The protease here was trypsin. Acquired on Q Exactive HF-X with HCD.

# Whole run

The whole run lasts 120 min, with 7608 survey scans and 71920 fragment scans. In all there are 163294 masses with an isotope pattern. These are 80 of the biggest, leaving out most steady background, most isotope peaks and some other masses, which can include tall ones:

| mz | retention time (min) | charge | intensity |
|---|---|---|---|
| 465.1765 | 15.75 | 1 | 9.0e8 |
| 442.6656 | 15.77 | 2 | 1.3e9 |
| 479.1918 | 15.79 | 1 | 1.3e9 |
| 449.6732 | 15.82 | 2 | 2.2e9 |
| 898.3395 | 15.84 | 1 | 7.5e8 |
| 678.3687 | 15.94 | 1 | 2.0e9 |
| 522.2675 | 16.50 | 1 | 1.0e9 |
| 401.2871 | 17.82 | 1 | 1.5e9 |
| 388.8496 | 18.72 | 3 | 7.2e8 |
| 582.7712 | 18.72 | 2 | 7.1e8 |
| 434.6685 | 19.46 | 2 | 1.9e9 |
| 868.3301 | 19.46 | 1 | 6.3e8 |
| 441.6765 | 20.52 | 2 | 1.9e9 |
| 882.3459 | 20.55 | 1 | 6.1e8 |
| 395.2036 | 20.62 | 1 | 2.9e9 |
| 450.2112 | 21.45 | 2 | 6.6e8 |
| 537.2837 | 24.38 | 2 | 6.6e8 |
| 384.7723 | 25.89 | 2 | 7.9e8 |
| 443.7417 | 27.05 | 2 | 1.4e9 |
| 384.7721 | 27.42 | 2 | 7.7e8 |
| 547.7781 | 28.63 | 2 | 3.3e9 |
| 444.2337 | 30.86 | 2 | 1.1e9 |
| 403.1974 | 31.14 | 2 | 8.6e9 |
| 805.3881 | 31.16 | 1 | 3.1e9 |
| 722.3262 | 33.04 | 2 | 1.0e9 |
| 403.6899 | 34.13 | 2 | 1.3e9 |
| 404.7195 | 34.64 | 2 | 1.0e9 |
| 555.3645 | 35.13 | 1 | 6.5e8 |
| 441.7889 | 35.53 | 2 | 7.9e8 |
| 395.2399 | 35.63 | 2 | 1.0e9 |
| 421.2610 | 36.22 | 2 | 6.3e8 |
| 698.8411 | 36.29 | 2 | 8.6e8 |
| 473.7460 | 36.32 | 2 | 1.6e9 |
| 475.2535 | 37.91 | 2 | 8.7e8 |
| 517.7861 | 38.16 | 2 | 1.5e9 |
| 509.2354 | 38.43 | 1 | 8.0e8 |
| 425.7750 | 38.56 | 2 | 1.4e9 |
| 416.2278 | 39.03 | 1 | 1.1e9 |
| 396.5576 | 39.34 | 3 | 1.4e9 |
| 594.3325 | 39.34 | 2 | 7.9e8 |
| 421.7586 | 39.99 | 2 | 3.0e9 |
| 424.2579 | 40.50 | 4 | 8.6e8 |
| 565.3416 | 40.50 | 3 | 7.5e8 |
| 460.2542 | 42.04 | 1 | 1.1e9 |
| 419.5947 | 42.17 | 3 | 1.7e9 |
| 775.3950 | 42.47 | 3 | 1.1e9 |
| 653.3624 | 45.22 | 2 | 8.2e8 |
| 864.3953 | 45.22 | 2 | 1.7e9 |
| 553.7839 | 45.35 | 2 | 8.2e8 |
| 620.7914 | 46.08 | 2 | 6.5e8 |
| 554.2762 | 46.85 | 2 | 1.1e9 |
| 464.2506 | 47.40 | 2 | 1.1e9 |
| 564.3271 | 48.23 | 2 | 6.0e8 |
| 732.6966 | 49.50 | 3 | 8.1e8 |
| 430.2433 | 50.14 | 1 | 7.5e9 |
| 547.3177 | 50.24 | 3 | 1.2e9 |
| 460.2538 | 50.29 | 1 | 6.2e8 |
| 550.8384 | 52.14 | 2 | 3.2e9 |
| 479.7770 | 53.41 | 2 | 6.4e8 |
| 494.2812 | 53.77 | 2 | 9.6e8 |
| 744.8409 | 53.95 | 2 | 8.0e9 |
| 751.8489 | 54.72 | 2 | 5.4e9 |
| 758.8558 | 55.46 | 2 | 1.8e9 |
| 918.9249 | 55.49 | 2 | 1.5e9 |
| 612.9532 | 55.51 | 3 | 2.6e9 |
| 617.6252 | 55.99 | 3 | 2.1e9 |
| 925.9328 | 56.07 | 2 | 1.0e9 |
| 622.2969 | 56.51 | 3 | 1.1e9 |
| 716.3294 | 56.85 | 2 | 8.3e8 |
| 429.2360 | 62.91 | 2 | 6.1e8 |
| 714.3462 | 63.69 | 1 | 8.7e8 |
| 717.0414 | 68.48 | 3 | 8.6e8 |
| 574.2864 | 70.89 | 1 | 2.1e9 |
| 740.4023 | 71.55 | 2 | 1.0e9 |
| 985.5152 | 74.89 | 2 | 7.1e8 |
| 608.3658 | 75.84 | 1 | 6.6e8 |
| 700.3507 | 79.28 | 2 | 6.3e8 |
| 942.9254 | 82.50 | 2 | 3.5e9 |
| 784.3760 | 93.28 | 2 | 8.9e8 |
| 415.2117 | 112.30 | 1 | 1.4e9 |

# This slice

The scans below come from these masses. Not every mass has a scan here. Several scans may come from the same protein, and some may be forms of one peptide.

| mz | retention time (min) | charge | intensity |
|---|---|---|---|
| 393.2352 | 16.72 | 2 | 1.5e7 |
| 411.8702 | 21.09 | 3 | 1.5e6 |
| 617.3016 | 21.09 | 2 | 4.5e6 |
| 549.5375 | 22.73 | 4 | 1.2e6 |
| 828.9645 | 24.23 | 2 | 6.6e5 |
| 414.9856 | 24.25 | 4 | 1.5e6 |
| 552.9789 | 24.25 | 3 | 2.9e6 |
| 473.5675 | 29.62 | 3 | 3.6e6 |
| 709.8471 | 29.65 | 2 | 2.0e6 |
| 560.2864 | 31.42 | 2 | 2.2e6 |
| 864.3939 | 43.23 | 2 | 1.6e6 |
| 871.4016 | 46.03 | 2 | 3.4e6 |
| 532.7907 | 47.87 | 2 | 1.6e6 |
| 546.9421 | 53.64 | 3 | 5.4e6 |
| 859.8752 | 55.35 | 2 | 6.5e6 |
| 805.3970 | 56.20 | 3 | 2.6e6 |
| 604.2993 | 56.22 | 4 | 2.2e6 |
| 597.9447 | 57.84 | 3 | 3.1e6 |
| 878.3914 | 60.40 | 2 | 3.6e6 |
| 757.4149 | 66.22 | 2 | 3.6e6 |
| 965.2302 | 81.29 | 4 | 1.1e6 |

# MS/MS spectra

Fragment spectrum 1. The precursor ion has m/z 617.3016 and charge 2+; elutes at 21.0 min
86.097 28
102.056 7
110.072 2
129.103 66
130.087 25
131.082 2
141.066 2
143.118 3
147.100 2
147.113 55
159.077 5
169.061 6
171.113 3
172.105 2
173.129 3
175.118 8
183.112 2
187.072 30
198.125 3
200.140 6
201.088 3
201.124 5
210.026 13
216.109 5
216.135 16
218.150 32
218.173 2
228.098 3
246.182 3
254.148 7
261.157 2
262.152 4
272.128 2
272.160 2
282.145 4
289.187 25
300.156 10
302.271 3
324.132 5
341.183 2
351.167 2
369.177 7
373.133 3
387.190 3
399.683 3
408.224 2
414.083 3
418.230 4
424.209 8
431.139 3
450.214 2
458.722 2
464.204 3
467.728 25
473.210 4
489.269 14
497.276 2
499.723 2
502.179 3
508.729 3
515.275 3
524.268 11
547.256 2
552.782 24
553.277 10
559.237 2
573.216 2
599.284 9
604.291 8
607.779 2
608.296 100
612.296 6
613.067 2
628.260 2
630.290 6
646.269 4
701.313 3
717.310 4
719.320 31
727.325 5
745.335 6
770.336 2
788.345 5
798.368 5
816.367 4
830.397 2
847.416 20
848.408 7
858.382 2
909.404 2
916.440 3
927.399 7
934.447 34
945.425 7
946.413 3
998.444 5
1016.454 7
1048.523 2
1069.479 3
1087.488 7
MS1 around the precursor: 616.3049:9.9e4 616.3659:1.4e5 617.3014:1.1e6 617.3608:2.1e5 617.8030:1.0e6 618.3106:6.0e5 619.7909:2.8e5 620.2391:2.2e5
Assignment: EGASK(me)EEAEAAK - 0.98
Fragment matches:
608.296: prec-H2O^2+
129.103: y1-H2O
147.113: y1
218.150: y2
187.072: b2
130.087: y1-NH3
289.187: y3
552.782: y11^2+
489.269: y5
524.268: y10^2+
102.056: a1
1087.488: b11
1016.454: b10
945.425: b9
927.399: b9-H2O
200.140: y2-H2O
745.335: b7
169.061: b2-H2O
159.077: a2
798.368: b8-H2O
727.325: b7-H2O
201.124: y2-NH3
998.444: b10-H2O
816.367: b8
418.230: y4
473.210: b9^2+
1069.479: b11-H2O
464.204: b9-H2O^2+
508.729: b10^2+
201.088: internal-EA
399.683: b8-H2O^2+
272.160: y3-NH3
499.723: b10-H2O^2+

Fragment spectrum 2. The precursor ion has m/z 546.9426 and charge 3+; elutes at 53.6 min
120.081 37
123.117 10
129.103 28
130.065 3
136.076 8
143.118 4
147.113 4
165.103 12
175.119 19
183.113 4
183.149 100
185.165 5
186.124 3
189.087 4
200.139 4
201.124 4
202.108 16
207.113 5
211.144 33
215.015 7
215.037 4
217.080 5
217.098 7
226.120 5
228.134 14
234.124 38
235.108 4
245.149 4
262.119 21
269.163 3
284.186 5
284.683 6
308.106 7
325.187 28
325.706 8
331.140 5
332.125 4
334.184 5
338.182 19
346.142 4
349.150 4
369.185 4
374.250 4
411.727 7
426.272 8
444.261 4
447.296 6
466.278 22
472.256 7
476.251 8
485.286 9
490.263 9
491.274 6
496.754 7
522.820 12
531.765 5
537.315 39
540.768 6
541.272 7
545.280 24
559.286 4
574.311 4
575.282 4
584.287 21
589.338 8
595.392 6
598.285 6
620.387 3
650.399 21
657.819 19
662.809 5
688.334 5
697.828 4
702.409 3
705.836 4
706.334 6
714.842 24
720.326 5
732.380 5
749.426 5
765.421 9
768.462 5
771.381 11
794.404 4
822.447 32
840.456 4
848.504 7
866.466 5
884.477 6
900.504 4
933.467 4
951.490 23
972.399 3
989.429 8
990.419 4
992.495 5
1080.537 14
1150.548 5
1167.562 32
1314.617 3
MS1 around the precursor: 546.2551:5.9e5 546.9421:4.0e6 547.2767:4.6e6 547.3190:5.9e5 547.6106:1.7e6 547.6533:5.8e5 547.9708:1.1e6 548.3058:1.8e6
Assignment: FRPGTEEGDYQVKL - 0.30
Fragment matches:
120.081: imm. F
822.447: y7
951.490: y8
650.399: y5
1080.537: y9
765.421: y6
476.251: y8^2+
136.076: imm. Y
989.429: b9
325.706: y5^2+
411.727: y7^2+
541.272: prec-NH3^3+
540.768: y9^2+
531.765: y9-H2O^2+
688.334: b6
933.467: y8-H2O
201.124: b3^2+
972.399: b9-NH3

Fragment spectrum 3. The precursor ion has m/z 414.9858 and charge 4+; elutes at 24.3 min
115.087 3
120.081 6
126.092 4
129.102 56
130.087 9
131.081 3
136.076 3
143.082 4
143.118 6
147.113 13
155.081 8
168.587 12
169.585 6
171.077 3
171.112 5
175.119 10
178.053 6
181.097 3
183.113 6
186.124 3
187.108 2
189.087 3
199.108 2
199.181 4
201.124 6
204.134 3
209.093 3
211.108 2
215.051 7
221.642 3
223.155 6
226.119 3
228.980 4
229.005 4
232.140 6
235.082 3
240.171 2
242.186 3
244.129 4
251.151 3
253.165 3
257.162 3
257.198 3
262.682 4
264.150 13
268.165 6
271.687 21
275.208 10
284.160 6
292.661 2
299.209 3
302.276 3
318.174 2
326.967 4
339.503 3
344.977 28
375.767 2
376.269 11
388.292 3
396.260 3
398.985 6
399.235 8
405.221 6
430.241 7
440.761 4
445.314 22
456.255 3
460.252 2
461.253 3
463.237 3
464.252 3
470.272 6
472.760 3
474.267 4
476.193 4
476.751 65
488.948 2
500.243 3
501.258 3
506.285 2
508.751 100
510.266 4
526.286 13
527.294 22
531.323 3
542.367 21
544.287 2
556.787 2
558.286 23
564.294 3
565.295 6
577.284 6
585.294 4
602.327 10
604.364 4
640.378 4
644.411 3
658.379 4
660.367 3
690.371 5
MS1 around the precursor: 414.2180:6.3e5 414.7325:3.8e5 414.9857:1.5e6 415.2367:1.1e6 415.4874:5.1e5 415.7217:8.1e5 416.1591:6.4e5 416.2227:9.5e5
Assignment: LREAAM(ox)RGDVPGLKK - 0.99
Fragment matches:
508.751: b9^2+
129.102: y1-H2O
558.286: b10^2+
445.314: y4
271.687: y5^2+
542.367: y5
147.113: y1
275.208: y2
130.087: y1-NH3
399.235: b3
398.985: prec-CH4SO^4+
470.272: b4
268.165: internal-PGL
476.193: internal-M(ox)RGD
500.243: b9-NH3^2+
396.260: internal-PGLK
388.292: y3
299.209: internal-GLK
339.503: b9^3+
257.198: y2-H2O
253.165: b2-NH3

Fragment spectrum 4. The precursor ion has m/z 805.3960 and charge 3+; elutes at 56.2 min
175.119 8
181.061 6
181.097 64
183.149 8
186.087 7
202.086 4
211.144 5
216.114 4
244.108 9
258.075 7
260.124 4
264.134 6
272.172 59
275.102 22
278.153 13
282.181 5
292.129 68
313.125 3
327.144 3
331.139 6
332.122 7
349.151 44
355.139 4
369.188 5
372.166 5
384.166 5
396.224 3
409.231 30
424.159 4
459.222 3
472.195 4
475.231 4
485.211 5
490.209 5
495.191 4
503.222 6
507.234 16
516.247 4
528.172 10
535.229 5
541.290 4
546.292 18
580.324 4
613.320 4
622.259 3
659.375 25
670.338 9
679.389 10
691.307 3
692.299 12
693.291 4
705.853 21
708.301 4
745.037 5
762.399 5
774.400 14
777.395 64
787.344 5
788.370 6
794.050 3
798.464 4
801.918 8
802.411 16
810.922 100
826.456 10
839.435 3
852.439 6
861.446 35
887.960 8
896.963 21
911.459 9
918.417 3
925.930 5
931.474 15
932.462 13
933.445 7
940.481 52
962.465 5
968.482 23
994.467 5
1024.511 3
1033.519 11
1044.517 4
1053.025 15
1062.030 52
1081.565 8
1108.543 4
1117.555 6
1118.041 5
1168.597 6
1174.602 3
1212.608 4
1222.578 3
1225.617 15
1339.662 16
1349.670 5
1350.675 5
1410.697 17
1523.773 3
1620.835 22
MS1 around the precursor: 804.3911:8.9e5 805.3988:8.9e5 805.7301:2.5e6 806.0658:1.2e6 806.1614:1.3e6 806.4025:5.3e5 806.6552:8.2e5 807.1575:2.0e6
Assignment: YQGWSATPIANGSLGHDIHHPR - 0.99
Fragment matches:
810.922: y15^2+
292.129: b2
272.172: y2
1062.030: y20^2+
940.481: y18^2+
349.151: b3
861.446: y16^2+
409.231: y3
659.375: y5
968.482: y8
1620.835: y15
275.102: b2-NH3
896.963: y17^2+
705.853: y13^2+
546.292: y4
1410.697: y13
507.234: a4
802.411: y15-NH3^2+
1339.662: y12
1053.025: y20-H2O^2+
1225.617: y11
931.474: y18-H2O^2+
774.400: y6
1033.519: y19^2+
244.108: internal-GW
911.459: y7
670.338: y12^2+
1081.565: y9
175.119: y1
183.149: internal-PI-CO
801.918: y15-H2O^2+
887.960: y17-H2O^2+
332.122: b3-NH3
186.087: internal-QG
331.139: b3-H2O
852.439: y16-H2O^2+
1117.555: y21-NH3^2+
1168.597: y10
264.134: a2
372.166: internal-QGW
762.399: y14^2+
535.229: b4
282.181: internal-PIA
211.144: internal-PI
994.467: b19-H2O^2+
260.124: internal-SAT
216.114: internal-GW-CO
541.290: y9^2+
1024.511: y19-H2O^2+
1523.773: y14
396.224: internal-PIAN
622.259: b5

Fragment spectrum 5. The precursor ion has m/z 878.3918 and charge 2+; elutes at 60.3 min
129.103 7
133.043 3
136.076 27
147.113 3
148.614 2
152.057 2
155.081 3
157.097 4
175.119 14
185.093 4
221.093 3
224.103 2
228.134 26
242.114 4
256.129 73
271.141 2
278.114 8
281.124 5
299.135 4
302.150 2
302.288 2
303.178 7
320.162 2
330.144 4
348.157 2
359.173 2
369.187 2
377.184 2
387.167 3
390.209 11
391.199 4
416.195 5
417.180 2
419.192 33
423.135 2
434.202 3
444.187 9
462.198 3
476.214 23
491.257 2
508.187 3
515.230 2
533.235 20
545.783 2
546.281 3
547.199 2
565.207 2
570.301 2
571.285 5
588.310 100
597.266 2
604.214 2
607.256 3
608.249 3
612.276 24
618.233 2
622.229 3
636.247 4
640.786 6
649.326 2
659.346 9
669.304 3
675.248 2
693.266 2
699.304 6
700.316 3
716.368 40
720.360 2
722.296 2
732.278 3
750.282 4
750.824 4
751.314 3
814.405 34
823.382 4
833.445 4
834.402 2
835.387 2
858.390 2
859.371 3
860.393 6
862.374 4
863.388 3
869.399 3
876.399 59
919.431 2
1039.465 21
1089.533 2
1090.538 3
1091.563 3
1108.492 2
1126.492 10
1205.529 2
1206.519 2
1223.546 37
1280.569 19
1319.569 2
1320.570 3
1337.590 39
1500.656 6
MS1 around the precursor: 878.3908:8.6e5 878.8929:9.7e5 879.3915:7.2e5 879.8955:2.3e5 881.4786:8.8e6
Assignment: (fo)-GGLYGGPSYC(cam)GAPTSQR - 0.85
Fragment matches:
588.310: y5
256.129: b3
876.399: y8
716.368: y7
1337.590: y13
1223.546: y11
419.192: b4
136.076: imm. Y
228.134: a3
612.276: y11^2+
476.214: b5
1039.465: y9
533.235: b6
1280.569: y12
175.119: y1
390.209: y3
1126.492: y10
659.346: y6
278.114: internal-YGG
303.178: y2
640.786: y12^2+
1500.656: y14
699.304: b8-H2O
571.285: y5-NH3
636.247: internal-PSYC(cam)GA
750.824: y14^2+
862.374: b9-H2O
330.144: internal-PSY-H2O
391.199: a4
242.114: internal-GPS
299.135: internal-GGPS
185.093: internal-PS
157.097: internal-PS-CO
133.043: imm. C(cam)
221.093: internal-YG
155.081: internal-GP
1320.570: y13-NH3
669.304: y13^2+
859.371: y8-NH3
508.187: internal-PSYC(cam)
491.257: y4
224.103: internal-GPS-H2O
1319.569: y13-H2O
348.157: internal-PSY
565.207: internal-PSYC(cam)G
570.301: y5-H2O
1206.519: y11-NH3
1205.529: y11-H2O
515.230: b6-H2O
858.390: y8-H2O
1108.492: y10-H2O

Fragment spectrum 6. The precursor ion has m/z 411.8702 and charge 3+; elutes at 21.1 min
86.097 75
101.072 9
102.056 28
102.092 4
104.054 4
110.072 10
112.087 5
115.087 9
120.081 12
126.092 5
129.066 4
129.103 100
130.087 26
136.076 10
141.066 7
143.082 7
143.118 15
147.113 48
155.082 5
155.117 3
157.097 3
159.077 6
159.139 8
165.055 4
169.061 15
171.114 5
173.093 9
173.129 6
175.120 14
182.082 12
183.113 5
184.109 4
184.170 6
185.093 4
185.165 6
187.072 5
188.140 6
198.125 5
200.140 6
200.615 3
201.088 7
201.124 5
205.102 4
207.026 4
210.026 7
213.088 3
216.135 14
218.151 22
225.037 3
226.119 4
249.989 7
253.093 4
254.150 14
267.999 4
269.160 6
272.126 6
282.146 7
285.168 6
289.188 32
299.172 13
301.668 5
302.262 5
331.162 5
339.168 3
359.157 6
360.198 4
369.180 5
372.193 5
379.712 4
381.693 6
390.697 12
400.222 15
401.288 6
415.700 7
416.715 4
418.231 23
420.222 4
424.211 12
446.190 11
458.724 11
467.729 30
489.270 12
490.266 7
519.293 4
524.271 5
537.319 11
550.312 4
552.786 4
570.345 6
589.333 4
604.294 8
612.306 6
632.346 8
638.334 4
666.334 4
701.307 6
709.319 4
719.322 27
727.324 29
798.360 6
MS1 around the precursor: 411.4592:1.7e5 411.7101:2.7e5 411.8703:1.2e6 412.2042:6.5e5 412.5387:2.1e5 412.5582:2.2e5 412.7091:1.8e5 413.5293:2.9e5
Same neutral mass as scan 1, at another charge and at about the same time. The peaks in common include scan 1's b2, y1, y2, y3, y4, y5, y10^2+ and y11^2+.
Assignment: EGASK(me)EEAEAAK - 0.98
Fragment matches:
129.103: y1-H2O
147.113: y1
289.188: y3
727.324: b7-H2O
102.056: a1
130.087: y1-NH3
418.231: y4
218.151: y2
169.061: b2-H2O
400.222: y4-H2O
489.270: y5
272.126: internal-AEA
798.360: b8-H2O
159.077: a2
200.140: y2-H2O
524.271: y10^2+
187.072: b2
201.124: y2-NH3
552.786: y11^2+
200.615: y4-H2O^2+

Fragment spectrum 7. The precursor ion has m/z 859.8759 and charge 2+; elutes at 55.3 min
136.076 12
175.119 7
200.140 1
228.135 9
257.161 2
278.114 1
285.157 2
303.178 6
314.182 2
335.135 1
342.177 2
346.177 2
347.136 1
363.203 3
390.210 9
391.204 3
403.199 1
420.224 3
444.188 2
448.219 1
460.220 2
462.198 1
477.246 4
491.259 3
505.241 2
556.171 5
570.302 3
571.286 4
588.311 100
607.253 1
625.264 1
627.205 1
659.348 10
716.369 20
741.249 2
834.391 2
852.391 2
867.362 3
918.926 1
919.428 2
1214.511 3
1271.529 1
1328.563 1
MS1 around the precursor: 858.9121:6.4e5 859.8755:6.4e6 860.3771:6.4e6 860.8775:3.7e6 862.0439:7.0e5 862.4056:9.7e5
Compared with scan 5, the neutral mass is about 37.03 Da lighter. The peaks in common include scan 5's y1, y2, y3, y4, y5, y6 and y7.
Assignment: GGLYGGPSYC(triox)GAPTSQR - 0.90
Fragment matches:
588.311: y5
716.369: y7
136.076: imm. Y
659.348: y6
228.135: b3
390.210: y3
175.119: y1
303.178: y2
556.171: internal-PSYC(triox)G
477.246: a6
571.286: y5-NH3
1214.511: y11
420.224: a5
867.362: y8
570.302: y5-H2O
491.259: y4
505.241: b6
852.391: b9
627.205: internal-PSYC(triox)GA
1271.529: y12
1328.563: y13
448.219: b5
278.114: internal-YGG
200.140: a3

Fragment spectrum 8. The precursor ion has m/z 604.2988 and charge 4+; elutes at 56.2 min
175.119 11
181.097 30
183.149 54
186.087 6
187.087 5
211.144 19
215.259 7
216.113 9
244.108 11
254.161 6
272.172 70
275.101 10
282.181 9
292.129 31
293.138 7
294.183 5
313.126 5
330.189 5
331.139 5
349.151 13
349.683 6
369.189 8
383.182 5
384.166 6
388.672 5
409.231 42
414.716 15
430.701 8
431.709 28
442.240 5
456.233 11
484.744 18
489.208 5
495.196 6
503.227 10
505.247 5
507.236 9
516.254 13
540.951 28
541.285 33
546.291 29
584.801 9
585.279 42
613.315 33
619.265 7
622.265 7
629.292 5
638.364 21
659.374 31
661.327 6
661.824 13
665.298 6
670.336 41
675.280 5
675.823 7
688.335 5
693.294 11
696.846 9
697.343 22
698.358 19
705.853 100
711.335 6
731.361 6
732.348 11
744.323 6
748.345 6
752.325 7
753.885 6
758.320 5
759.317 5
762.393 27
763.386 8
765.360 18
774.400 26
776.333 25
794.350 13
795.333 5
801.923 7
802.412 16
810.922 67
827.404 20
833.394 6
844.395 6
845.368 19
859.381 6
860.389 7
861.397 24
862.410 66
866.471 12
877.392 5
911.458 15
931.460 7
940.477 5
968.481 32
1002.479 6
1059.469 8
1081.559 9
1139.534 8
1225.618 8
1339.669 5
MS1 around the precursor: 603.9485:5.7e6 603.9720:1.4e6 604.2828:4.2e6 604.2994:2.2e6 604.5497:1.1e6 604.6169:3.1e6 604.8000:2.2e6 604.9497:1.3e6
Same neutral mass as scan 4, in a different charge state and at about the same time. The peaks in common include that scan's y9^2+, y11, y12, y12^2+, y13^2+, y14^2+, y15^2+ and y18^2+.
Assignment: YQGWSATPIANGSLGHDIHHPR - 0.99
Fragment matches:
705.853: y13^2+
272.172: y2
810.922: y15^2+
183.149: internal-PI-CO
409.231: y3
670.336: y12^2+
541.285: y9^2+
613.315: y11^2+
968.481: y8
292.129: b2
659.374: y5
546.291: y4
540.951: y15^3+
762.393: y14^2+
774.400: y6
776.333: b7-H2O
697.343: y13-NH3^2+
211.144: internal-PI
484.744: y8^2+
802.412: y15-NH3^2+
911.458: y7
794.350: b7
349.151: b3
661.824: y12-NH3^2+
456.233: y7^2+
175.119: y1
244.108: internal-GW
693.294: b6
275.101: b2-NH3
584.801: y10^2+
696.846: y13-H2O^2+
1081.559: y9
282.181: internal-PIA
216.113: internal-GW-CO
1225.618: y11
622.265: b5
801.923: y15-H2O^2+
186.087: internal-QG
753.885: y14-NH3^2+
661.327: y12-H2O^2+
254.161: y2-H2O
940.477: y18^2+
330.189: y5^2+
1339.669: y12
331.139: b3-H2O

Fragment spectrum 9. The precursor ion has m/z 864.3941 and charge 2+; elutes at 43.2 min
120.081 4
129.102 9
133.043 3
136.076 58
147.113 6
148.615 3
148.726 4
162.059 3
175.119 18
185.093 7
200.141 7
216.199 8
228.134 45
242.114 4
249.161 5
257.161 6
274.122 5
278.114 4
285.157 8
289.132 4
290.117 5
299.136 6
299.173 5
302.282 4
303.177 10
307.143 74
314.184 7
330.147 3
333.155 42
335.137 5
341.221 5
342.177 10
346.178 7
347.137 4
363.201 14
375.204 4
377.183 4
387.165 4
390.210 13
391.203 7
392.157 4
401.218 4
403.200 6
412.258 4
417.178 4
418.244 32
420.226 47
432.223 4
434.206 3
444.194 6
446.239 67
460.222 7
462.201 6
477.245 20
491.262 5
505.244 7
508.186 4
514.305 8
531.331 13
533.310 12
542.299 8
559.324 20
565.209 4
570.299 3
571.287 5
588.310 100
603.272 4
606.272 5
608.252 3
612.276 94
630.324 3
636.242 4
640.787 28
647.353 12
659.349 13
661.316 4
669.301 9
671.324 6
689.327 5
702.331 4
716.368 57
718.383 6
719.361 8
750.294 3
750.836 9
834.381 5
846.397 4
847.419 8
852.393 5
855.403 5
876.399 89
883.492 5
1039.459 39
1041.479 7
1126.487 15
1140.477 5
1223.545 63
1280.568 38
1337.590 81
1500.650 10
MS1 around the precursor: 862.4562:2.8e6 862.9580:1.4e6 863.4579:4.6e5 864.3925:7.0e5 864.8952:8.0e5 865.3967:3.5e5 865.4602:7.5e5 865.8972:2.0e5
Relative to scan 7, the neutral mass is about 9.04 Da heavier. Recurring here: scan 7's b9, y1, y2, y3, y4, y5, y6 and y7. Shifted by that mass: scan 7's y8 to 876.399, y11 to 1223.545, y12 to 1280.568, y13 to 1337.590.
Assignment: GGLYGGPSYC(cam)GAPTSQR - 0.99
Fragment matches:
588.310: y5
612.276: y11^2+
876.399: y8
1337.590: y13
1223.545: y11
136.076: imm. Y
716.368: y7
228.134: b3
1039.459: y9
1280.568: y12
640.787: y12^2+
477.245: a6
175.119: y1
1126.487: y10
363.201: a4
390.210: y3
659.349: y6
1500.650: y14
303.177: y2
750.836: y14^2+
669.301: y13^2+
185.093: internal-PS
505.244: b6
391.203: b4
200.141: a3
299.136: internal-GGPS
1140.477: b12
571.287: y5-NH3
852.393: b9
689.327: b8
834.381: b9-H2O
491.262: y4
603.272: y11-H2O^2+
278.114: internal-YGG
636.242: internal-PSYC(cam)GA
242.114: internal-GPS
508.186: internal-PSYC(cam)
565.209: internal-PSYC(cam)G
133.043: imm. C(cam)
570.299: y5-H2O

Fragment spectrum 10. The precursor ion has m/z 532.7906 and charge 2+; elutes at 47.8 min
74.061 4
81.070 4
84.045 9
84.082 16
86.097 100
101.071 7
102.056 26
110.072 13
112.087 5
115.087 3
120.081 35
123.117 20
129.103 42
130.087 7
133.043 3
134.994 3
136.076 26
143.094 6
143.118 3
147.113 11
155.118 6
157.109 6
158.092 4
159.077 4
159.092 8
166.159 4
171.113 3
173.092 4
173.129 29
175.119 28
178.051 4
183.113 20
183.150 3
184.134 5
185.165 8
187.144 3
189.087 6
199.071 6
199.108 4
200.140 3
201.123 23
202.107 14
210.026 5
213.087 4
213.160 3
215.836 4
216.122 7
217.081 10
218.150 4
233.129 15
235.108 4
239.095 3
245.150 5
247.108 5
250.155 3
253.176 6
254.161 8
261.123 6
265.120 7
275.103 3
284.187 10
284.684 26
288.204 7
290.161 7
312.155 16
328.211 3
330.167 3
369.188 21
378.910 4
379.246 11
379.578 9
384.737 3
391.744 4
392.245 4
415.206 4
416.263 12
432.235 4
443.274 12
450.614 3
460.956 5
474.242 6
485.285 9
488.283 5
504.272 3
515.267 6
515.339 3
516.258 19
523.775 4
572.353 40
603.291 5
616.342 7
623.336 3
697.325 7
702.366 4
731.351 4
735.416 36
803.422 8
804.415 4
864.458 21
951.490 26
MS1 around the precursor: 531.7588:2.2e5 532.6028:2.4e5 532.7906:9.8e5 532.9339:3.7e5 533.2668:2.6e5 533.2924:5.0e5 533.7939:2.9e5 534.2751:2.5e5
Assignment: LSEYGVQLR - 0.99
Fragment matches:
86.097: imm. L/I
572.353: y5
735.416: y6
173.129: a2
175.119: y1
102.056: imm. E
951.490: y8
136.076: imm. Y
201.123: b2
864.458: y7
183.113: b2-H2O
312.155: b3-H2O
416.263: y3
84.045: imm. E-H2O
288.204: y2
101.071: imm. Q
157.109: y1-H2O
112.087: imm. R-NH3
158.092: y1-NH3
330.167: b3

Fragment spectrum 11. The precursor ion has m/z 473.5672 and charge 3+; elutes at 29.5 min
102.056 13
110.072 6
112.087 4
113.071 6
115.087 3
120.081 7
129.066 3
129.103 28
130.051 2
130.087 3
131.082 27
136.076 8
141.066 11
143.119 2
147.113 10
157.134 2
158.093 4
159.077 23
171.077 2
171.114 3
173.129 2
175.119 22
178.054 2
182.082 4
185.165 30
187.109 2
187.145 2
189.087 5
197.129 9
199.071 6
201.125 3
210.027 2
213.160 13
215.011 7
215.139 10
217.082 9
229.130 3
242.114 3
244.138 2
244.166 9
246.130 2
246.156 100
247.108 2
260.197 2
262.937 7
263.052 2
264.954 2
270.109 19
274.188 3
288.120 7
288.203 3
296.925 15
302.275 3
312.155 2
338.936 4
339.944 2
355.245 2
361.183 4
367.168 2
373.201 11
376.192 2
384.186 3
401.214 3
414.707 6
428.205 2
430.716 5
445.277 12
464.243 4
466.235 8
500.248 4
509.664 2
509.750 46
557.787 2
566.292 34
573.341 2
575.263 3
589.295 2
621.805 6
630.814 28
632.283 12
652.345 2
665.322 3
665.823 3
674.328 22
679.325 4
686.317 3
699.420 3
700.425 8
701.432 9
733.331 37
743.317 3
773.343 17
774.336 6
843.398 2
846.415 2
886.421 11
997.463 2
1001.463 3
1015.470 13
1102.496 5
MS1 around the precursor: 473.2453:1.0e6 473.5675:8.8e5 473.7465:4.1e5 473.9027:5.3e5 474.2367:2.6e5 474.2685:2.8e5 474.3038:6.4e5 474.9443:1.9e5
Assignment: ASEISADRVEDAR - 0.99
Fragment matches:
246.156: y2
509.750: y9^2+
566.292: y10^2+
630.814: y11^2+
131.082: a2
159.077: b2
175.119: y1
674.328: y12^2+
270.109: b3-H2O
102.056: imm. E
141.066: b2-H2O
373.201: y6^2+
217.082: internal-SE
466.235: y8^2+
288.120: b3
621.805: y11-H2O^2+
199.071: internal-SE-H2O
189.087: internal-SE-CO
430.716: y7^2+
500.248: internal-DRVE
112.087: imm. R-NH3
158.093: y1-NH3
361.183: y3
229.130: y2-NH3
1001.463: y9-NH3
201.125: internal-IS
665.823: y12-NH3^2+
665.322: y12-H2O^2+
173.129: internal-IS-CO
589.295: y5
843.398: y7-NH3

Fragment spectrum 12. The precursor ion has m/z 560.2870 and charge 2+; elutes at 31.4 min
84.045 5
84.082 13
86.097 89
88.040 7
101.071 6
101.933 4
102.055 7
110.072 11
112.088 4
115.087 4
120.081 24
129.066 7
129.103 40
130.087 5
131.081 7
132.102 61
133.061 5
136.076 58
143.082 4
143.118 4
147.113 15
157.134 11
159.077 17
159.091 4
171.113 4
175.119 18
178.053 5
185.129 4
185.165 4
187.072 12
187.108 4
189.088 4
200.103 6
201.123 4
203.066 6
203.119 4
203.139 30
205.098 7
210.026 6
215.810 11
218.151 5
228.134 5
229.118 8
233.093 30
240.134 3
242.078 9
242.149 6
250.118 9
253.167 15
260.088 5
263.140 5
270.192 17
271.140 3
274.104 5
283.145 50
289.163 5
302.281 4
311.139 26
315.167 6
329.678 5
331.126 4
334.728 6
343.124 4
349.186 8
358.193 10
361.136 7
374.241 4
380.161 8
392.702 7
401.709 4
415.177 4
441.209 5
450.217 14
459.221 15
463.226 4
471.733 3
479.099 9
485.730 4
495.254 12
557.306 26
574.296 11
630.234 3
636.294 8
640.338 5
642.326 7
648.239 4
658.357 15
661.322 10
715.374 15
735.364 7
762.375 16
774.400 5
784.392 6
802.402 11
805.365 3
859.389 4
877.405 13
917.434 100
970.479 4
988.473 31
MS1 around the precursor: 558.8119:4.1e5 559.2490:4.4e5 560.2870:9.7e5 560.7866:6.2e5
Assignment: IRTGETGSDAL - 0.99
Fragment matches:
917.434: b9
86.097: imm. L/I
132.102: y1
988.473: b10
203.139: y2
557.306: b5
159.077: internal-TG
270.192: b2
658.357: b6
459.221: b9^2+
715.374: b7
253.167: b2-NH3
450.217: b9-H2O^2+
187.072: internal-GE
802.402: b8
358.193: b7^2+
242.078: internal-GSD-H2O
349.186: b7-H2O^2+
102.055: imm. E
131.081: internal-TG-CO
361.136: internal-TGSD
88.040: imm. D
392.702: b8-H2O^2+
203.066: internal-SD
784.392: b8-H2O
640.338: b6-H2O
84.045: imm. E-H2O
329.678: b6^2+
260.088: internal-GSD
274.104: internal-SDA
401.709: b8^2+
185.129: y2-H2O
331.126: internal-GSDA
485.730: b10-H2O^2+
112.088: imm. R-NH3

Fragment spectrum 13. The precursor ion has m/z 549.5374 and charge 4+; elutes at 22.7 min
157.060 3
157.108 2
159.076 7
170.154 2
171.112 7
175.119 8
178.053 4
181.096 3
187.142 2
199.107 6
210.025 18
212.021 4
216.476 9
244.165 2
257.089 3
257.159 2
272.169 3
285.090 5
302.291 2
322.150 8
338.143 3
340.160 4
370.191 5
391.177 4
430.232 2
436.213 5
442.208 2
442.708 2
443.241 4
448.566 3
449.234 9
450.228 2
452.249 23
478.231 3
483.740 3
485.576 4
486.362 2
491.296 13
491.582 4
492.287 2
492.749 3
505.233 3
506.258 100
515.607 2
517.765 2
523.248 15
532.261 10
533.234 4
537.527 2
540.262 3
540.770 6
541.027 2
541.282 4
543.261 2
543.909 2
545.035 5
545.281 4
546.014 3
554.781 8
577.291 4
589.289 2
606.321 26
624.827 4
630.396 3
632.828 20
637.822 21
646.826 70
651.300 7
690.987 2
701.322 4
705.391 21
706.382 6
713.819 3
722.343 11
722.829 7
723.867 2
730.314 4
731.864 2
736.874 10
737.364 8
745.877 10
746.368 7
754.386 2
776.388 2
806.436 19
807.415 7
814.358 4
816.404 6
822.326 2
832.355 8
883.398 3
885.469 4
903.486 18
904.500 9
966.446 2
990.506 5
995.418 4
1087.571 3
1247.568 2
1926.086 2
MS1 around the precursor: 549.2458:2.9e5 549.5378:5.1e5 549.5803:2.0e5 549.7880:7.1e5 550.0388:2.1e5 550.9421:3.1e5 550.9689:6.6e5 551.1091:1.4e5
Assignment: no confident match
Part of the spectrum fits: SDSSRPAMYQSSSSR [z=3] - y1 175.119, y4 436.213, y5 523.248, b5 533.234, b7 701.322, b9 995.418

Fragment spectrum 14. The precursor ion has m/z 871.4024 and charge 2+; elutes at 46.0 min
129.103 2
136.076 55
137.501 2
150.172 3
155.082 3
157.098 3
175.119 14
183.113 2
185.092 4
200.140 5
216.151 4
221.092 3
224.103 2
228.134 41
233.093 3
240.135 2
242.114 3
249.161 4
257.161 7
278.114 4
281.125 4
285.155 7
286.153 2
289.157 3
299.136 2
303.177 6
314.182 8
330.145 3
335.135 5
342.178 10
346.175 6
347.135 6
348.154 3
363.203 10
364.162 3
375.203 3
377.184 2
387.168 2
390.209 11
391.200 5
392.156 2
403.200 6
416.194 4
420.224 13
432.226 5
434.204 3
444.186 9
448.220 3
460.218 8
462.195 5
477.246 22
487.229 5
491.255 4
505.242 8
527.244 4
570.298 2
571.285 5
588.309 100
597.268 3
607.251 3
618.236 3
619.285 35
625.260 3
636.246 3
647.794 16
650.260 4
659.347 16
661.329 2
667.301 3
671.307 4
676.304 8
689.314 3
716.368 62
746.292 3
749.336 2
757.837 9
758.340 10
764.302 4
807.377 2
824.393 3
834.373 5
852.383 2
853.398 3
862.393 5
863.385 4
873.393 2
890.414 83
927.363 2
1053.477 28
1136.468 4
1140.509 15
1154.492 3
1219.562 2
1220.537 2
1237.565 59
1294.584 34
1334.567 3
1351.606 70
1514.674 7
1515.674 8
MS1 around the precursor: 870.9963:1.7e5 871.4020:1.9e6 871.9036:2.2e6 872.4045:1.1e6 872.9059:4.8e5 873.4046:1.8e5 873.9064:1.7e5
Compared with scan 9, this peptide measures about 14.02 Da heavier. Shared peaks include scan 9's b3, b4, b6 and b9. Shifted by that mass, divided by the ion's charge: scan 9's y8 to 890.414, y9 to 1053.477, y10 to 1140.509, y11 to 1237.565, y11^2+ to 619.285.
Assignment: GGLYGGPSYC(cam)GAPTSQR(me) - 0.85
Fragment matches:
890.414: y8
1351.606: y13
1237.565: y11
136.076: imm. Y
228.134: b3
619.285: y11^2+
1294.584: y12
1053.477: y9
477.246: a6
647.794: y12^2+
1140.509: y10
420.224: a5
363.203: a4
758.340: y14^2+ 13C
757.837: y14^2+
505.242: b6
676.304: y13^2+
1515.674: y14 13C
1514.674: y14
834.373: b9-H2O
862.393: prec-H2O^2+
200.140: a3
487.229: b6-H2O
391.200: b4
527.244: y9^2+
671.307: b8-H2O
278.114: internal-YGG
185.092: internal-PS
448.220: b5
330.145: internal-PSY-H2O
348.154: internal-PSY
667.301: y13-H2O^2+
157.098: internal-PS-CO
824.393: a9
636.246: internal-PSYC(cam)GA
155.082: internal-GP
1334.567: y13-NH3
221.092: internal-YG
242.114: internal-GPS
852.383: b9
299.136: internal-GGPS
224.103: internal-GPS-H2O
1220.537: y11-NH3
873.393: y8-NH3
1219.562: y11-H2O

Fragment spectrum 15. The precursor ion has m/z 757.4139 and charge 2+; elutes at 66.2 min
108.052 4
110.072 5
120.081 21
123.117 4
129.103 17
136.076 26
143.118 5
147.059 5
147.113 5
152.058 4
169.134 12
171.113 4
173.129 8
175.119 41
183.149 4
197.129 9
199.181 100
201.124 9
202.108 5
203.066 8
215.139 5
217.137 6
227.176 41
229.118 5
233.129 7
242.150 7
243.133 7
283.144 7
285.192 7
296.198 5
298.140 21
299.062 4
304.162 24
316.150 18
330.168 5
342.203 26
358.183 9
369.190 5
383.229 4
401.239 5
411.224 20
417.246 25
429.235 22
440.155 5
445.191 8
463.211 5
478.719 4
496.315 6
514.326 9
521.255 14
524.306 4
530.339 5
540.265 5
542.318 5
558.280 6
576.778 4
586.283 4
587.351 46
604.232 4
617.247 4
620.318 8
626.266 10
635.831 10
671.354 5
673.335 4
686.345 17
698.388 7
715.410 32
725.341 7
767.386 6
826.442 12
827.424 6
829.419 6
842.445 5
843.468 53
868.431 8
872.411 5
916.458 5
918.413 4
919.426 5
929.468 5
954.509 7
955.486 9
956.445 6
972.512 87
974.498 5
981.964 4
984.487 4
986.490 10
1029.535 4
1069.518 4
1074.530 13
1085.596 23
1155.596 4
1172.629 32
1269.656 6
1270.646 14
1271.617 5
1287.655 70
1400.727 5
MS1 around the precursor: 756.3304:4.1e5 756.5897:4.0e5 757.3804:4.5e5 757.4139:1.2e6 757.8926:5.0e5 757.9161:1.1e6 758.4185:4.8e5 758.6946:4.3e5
Assignment: LLDSLEQQGLIER - 0.99
Fragment matches:
199.181: a2
972.512: y8
1287.655: y11
843.468: y7
587.351: y5
175.119: y1
227.176: b2
1172.629: y10
715.410: y6
342.203: b3
417.246: y3
304.162: y2
1085.596: y9
429.235: b4
298.140: internal-LDS-H2O
411.224: b4-H2O
316.150: internal-LDS
826.442: y7-NH3
955.486: y8-NH3
201.124: internal-SL
514.326: a5
445.191: internal-DSLE
203.066: internal-DS
173.129: internal-SL-CO
698.388: y6-NH3
243.133: internal-LE
954.509: y8-H2O
229.118: internal-LD
401.239: a4
330.168: internal-SLE
542.318: b5
143.118: internal-GL-CO
215.139: internal-LE-CO
1400.727: y12
171.113: internal-GL
1155.596: y10-NH3
524.306: b5-H2O

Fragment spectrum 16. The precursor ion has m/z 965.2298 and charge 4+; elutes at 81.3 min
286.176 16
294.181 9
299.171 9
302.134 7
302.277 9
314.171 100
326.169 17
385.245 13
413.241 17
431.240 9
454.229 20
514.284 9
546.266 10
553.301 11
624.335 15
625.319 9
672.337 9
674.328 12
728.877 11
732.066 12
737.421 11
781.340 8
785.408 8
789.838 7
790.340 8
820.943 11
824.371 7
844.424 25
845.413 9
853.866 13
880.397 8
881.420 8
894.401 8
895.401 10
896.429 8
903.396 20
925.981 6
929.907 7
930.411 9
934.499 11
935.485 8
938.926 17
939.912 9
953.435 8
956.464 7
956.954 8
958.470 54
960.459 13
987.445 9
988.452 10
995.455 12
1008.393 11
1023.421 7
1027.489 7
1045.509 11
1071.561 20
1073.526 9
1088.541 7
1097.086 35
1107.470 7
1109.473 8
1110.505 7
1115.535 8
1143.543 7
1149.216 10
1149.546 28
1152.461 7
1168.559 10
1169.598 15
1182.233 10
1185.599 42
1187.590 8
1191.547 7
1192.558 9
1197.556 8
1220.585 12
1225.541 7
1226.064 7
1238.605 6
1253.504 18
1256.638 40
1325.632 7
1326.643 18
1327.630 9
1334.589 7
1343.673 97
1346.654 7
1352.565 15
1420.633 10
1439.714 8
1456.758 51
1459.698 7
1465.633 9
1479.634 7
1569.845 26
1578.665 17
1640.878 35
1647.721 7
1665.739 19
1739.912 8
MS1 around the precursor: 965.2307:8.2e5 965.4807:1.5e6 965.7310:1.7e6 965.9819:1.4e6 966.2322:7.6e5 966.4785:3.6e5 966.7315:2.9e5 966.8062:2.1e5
Assignment: ATIVNEYGRGENDTGSPEVQVALLSANIDGLQDHFK - 0.90
Fragment matches:
844.424: y7
1326.643: y12-H2O
286.176: b3
1169.598: y22^2+
385.245: b4
732.066: y20^3+
674.328: y5
995.455: b19^2+
546.266: y4
1168.559: y10-H2O
431.240: y3
1327.630: y12-NH3
1192.558: b23-NH3^2+
294.181: y2
1439.714: y13-H2O
881.420: b17^2+
1647.721: b16-NH3
824.371: b16-NH3^2+
925.981: y17-H2O^2+

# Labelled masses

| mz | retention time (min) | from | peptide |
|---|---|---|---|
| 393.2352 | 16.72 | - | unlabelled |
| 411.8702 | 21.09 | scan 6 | EGASK(me)EEAEAAK |
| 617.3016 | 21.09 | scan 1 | EGASK(me)EEAEAAK |
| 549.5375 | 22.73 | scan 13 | unlabelled |
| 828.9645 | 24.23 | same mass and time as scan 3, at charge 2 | LREAAM(ox)RGDVPGLKK |
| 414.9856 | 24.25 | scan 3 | LREAAM(ox)RGDVPGLKK |
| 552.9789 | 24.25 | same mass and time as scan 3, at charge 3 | LREAAM(ox)RGDVPGLKK |
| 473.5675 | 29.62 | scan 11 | ASEISADRVEDAR |
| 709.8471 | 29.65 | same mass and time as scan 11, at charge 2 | ASEISADRVEDAR |
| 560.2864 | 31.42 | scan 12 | IRTGETGSDAL |
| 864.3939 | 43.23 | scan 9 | GGLYGGPSYC(cam)GAPTSQR |
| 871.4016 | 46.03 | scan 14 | GGLYGGPSYC(cam)GAPTSQR(me) |
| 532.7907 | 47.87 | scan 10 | LSEYGVQLR |
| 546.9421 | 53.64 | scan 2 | FRPGTEEGDYQVKL (only a guess) |
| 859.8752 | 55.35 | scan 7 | GGLYGGPSYC(triox)GAPTSQR |
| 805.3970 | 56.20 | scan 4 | YQGWSATPIANGSLGHDIHHPR |
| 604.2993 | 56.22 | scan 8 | YQGWSATPIANGSLGHDIHHPR |
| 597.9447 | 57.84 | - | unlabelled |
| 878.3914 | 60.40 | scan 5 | (fo)-GGLYGGPSYC(cam)GAPTSQR |
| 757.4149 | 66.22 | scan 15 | LLDSLEQQGLIER |
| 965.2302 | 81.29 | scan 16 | ATIVNEYGRGENDTGSPEVQVALLSANIDGLQDHFK |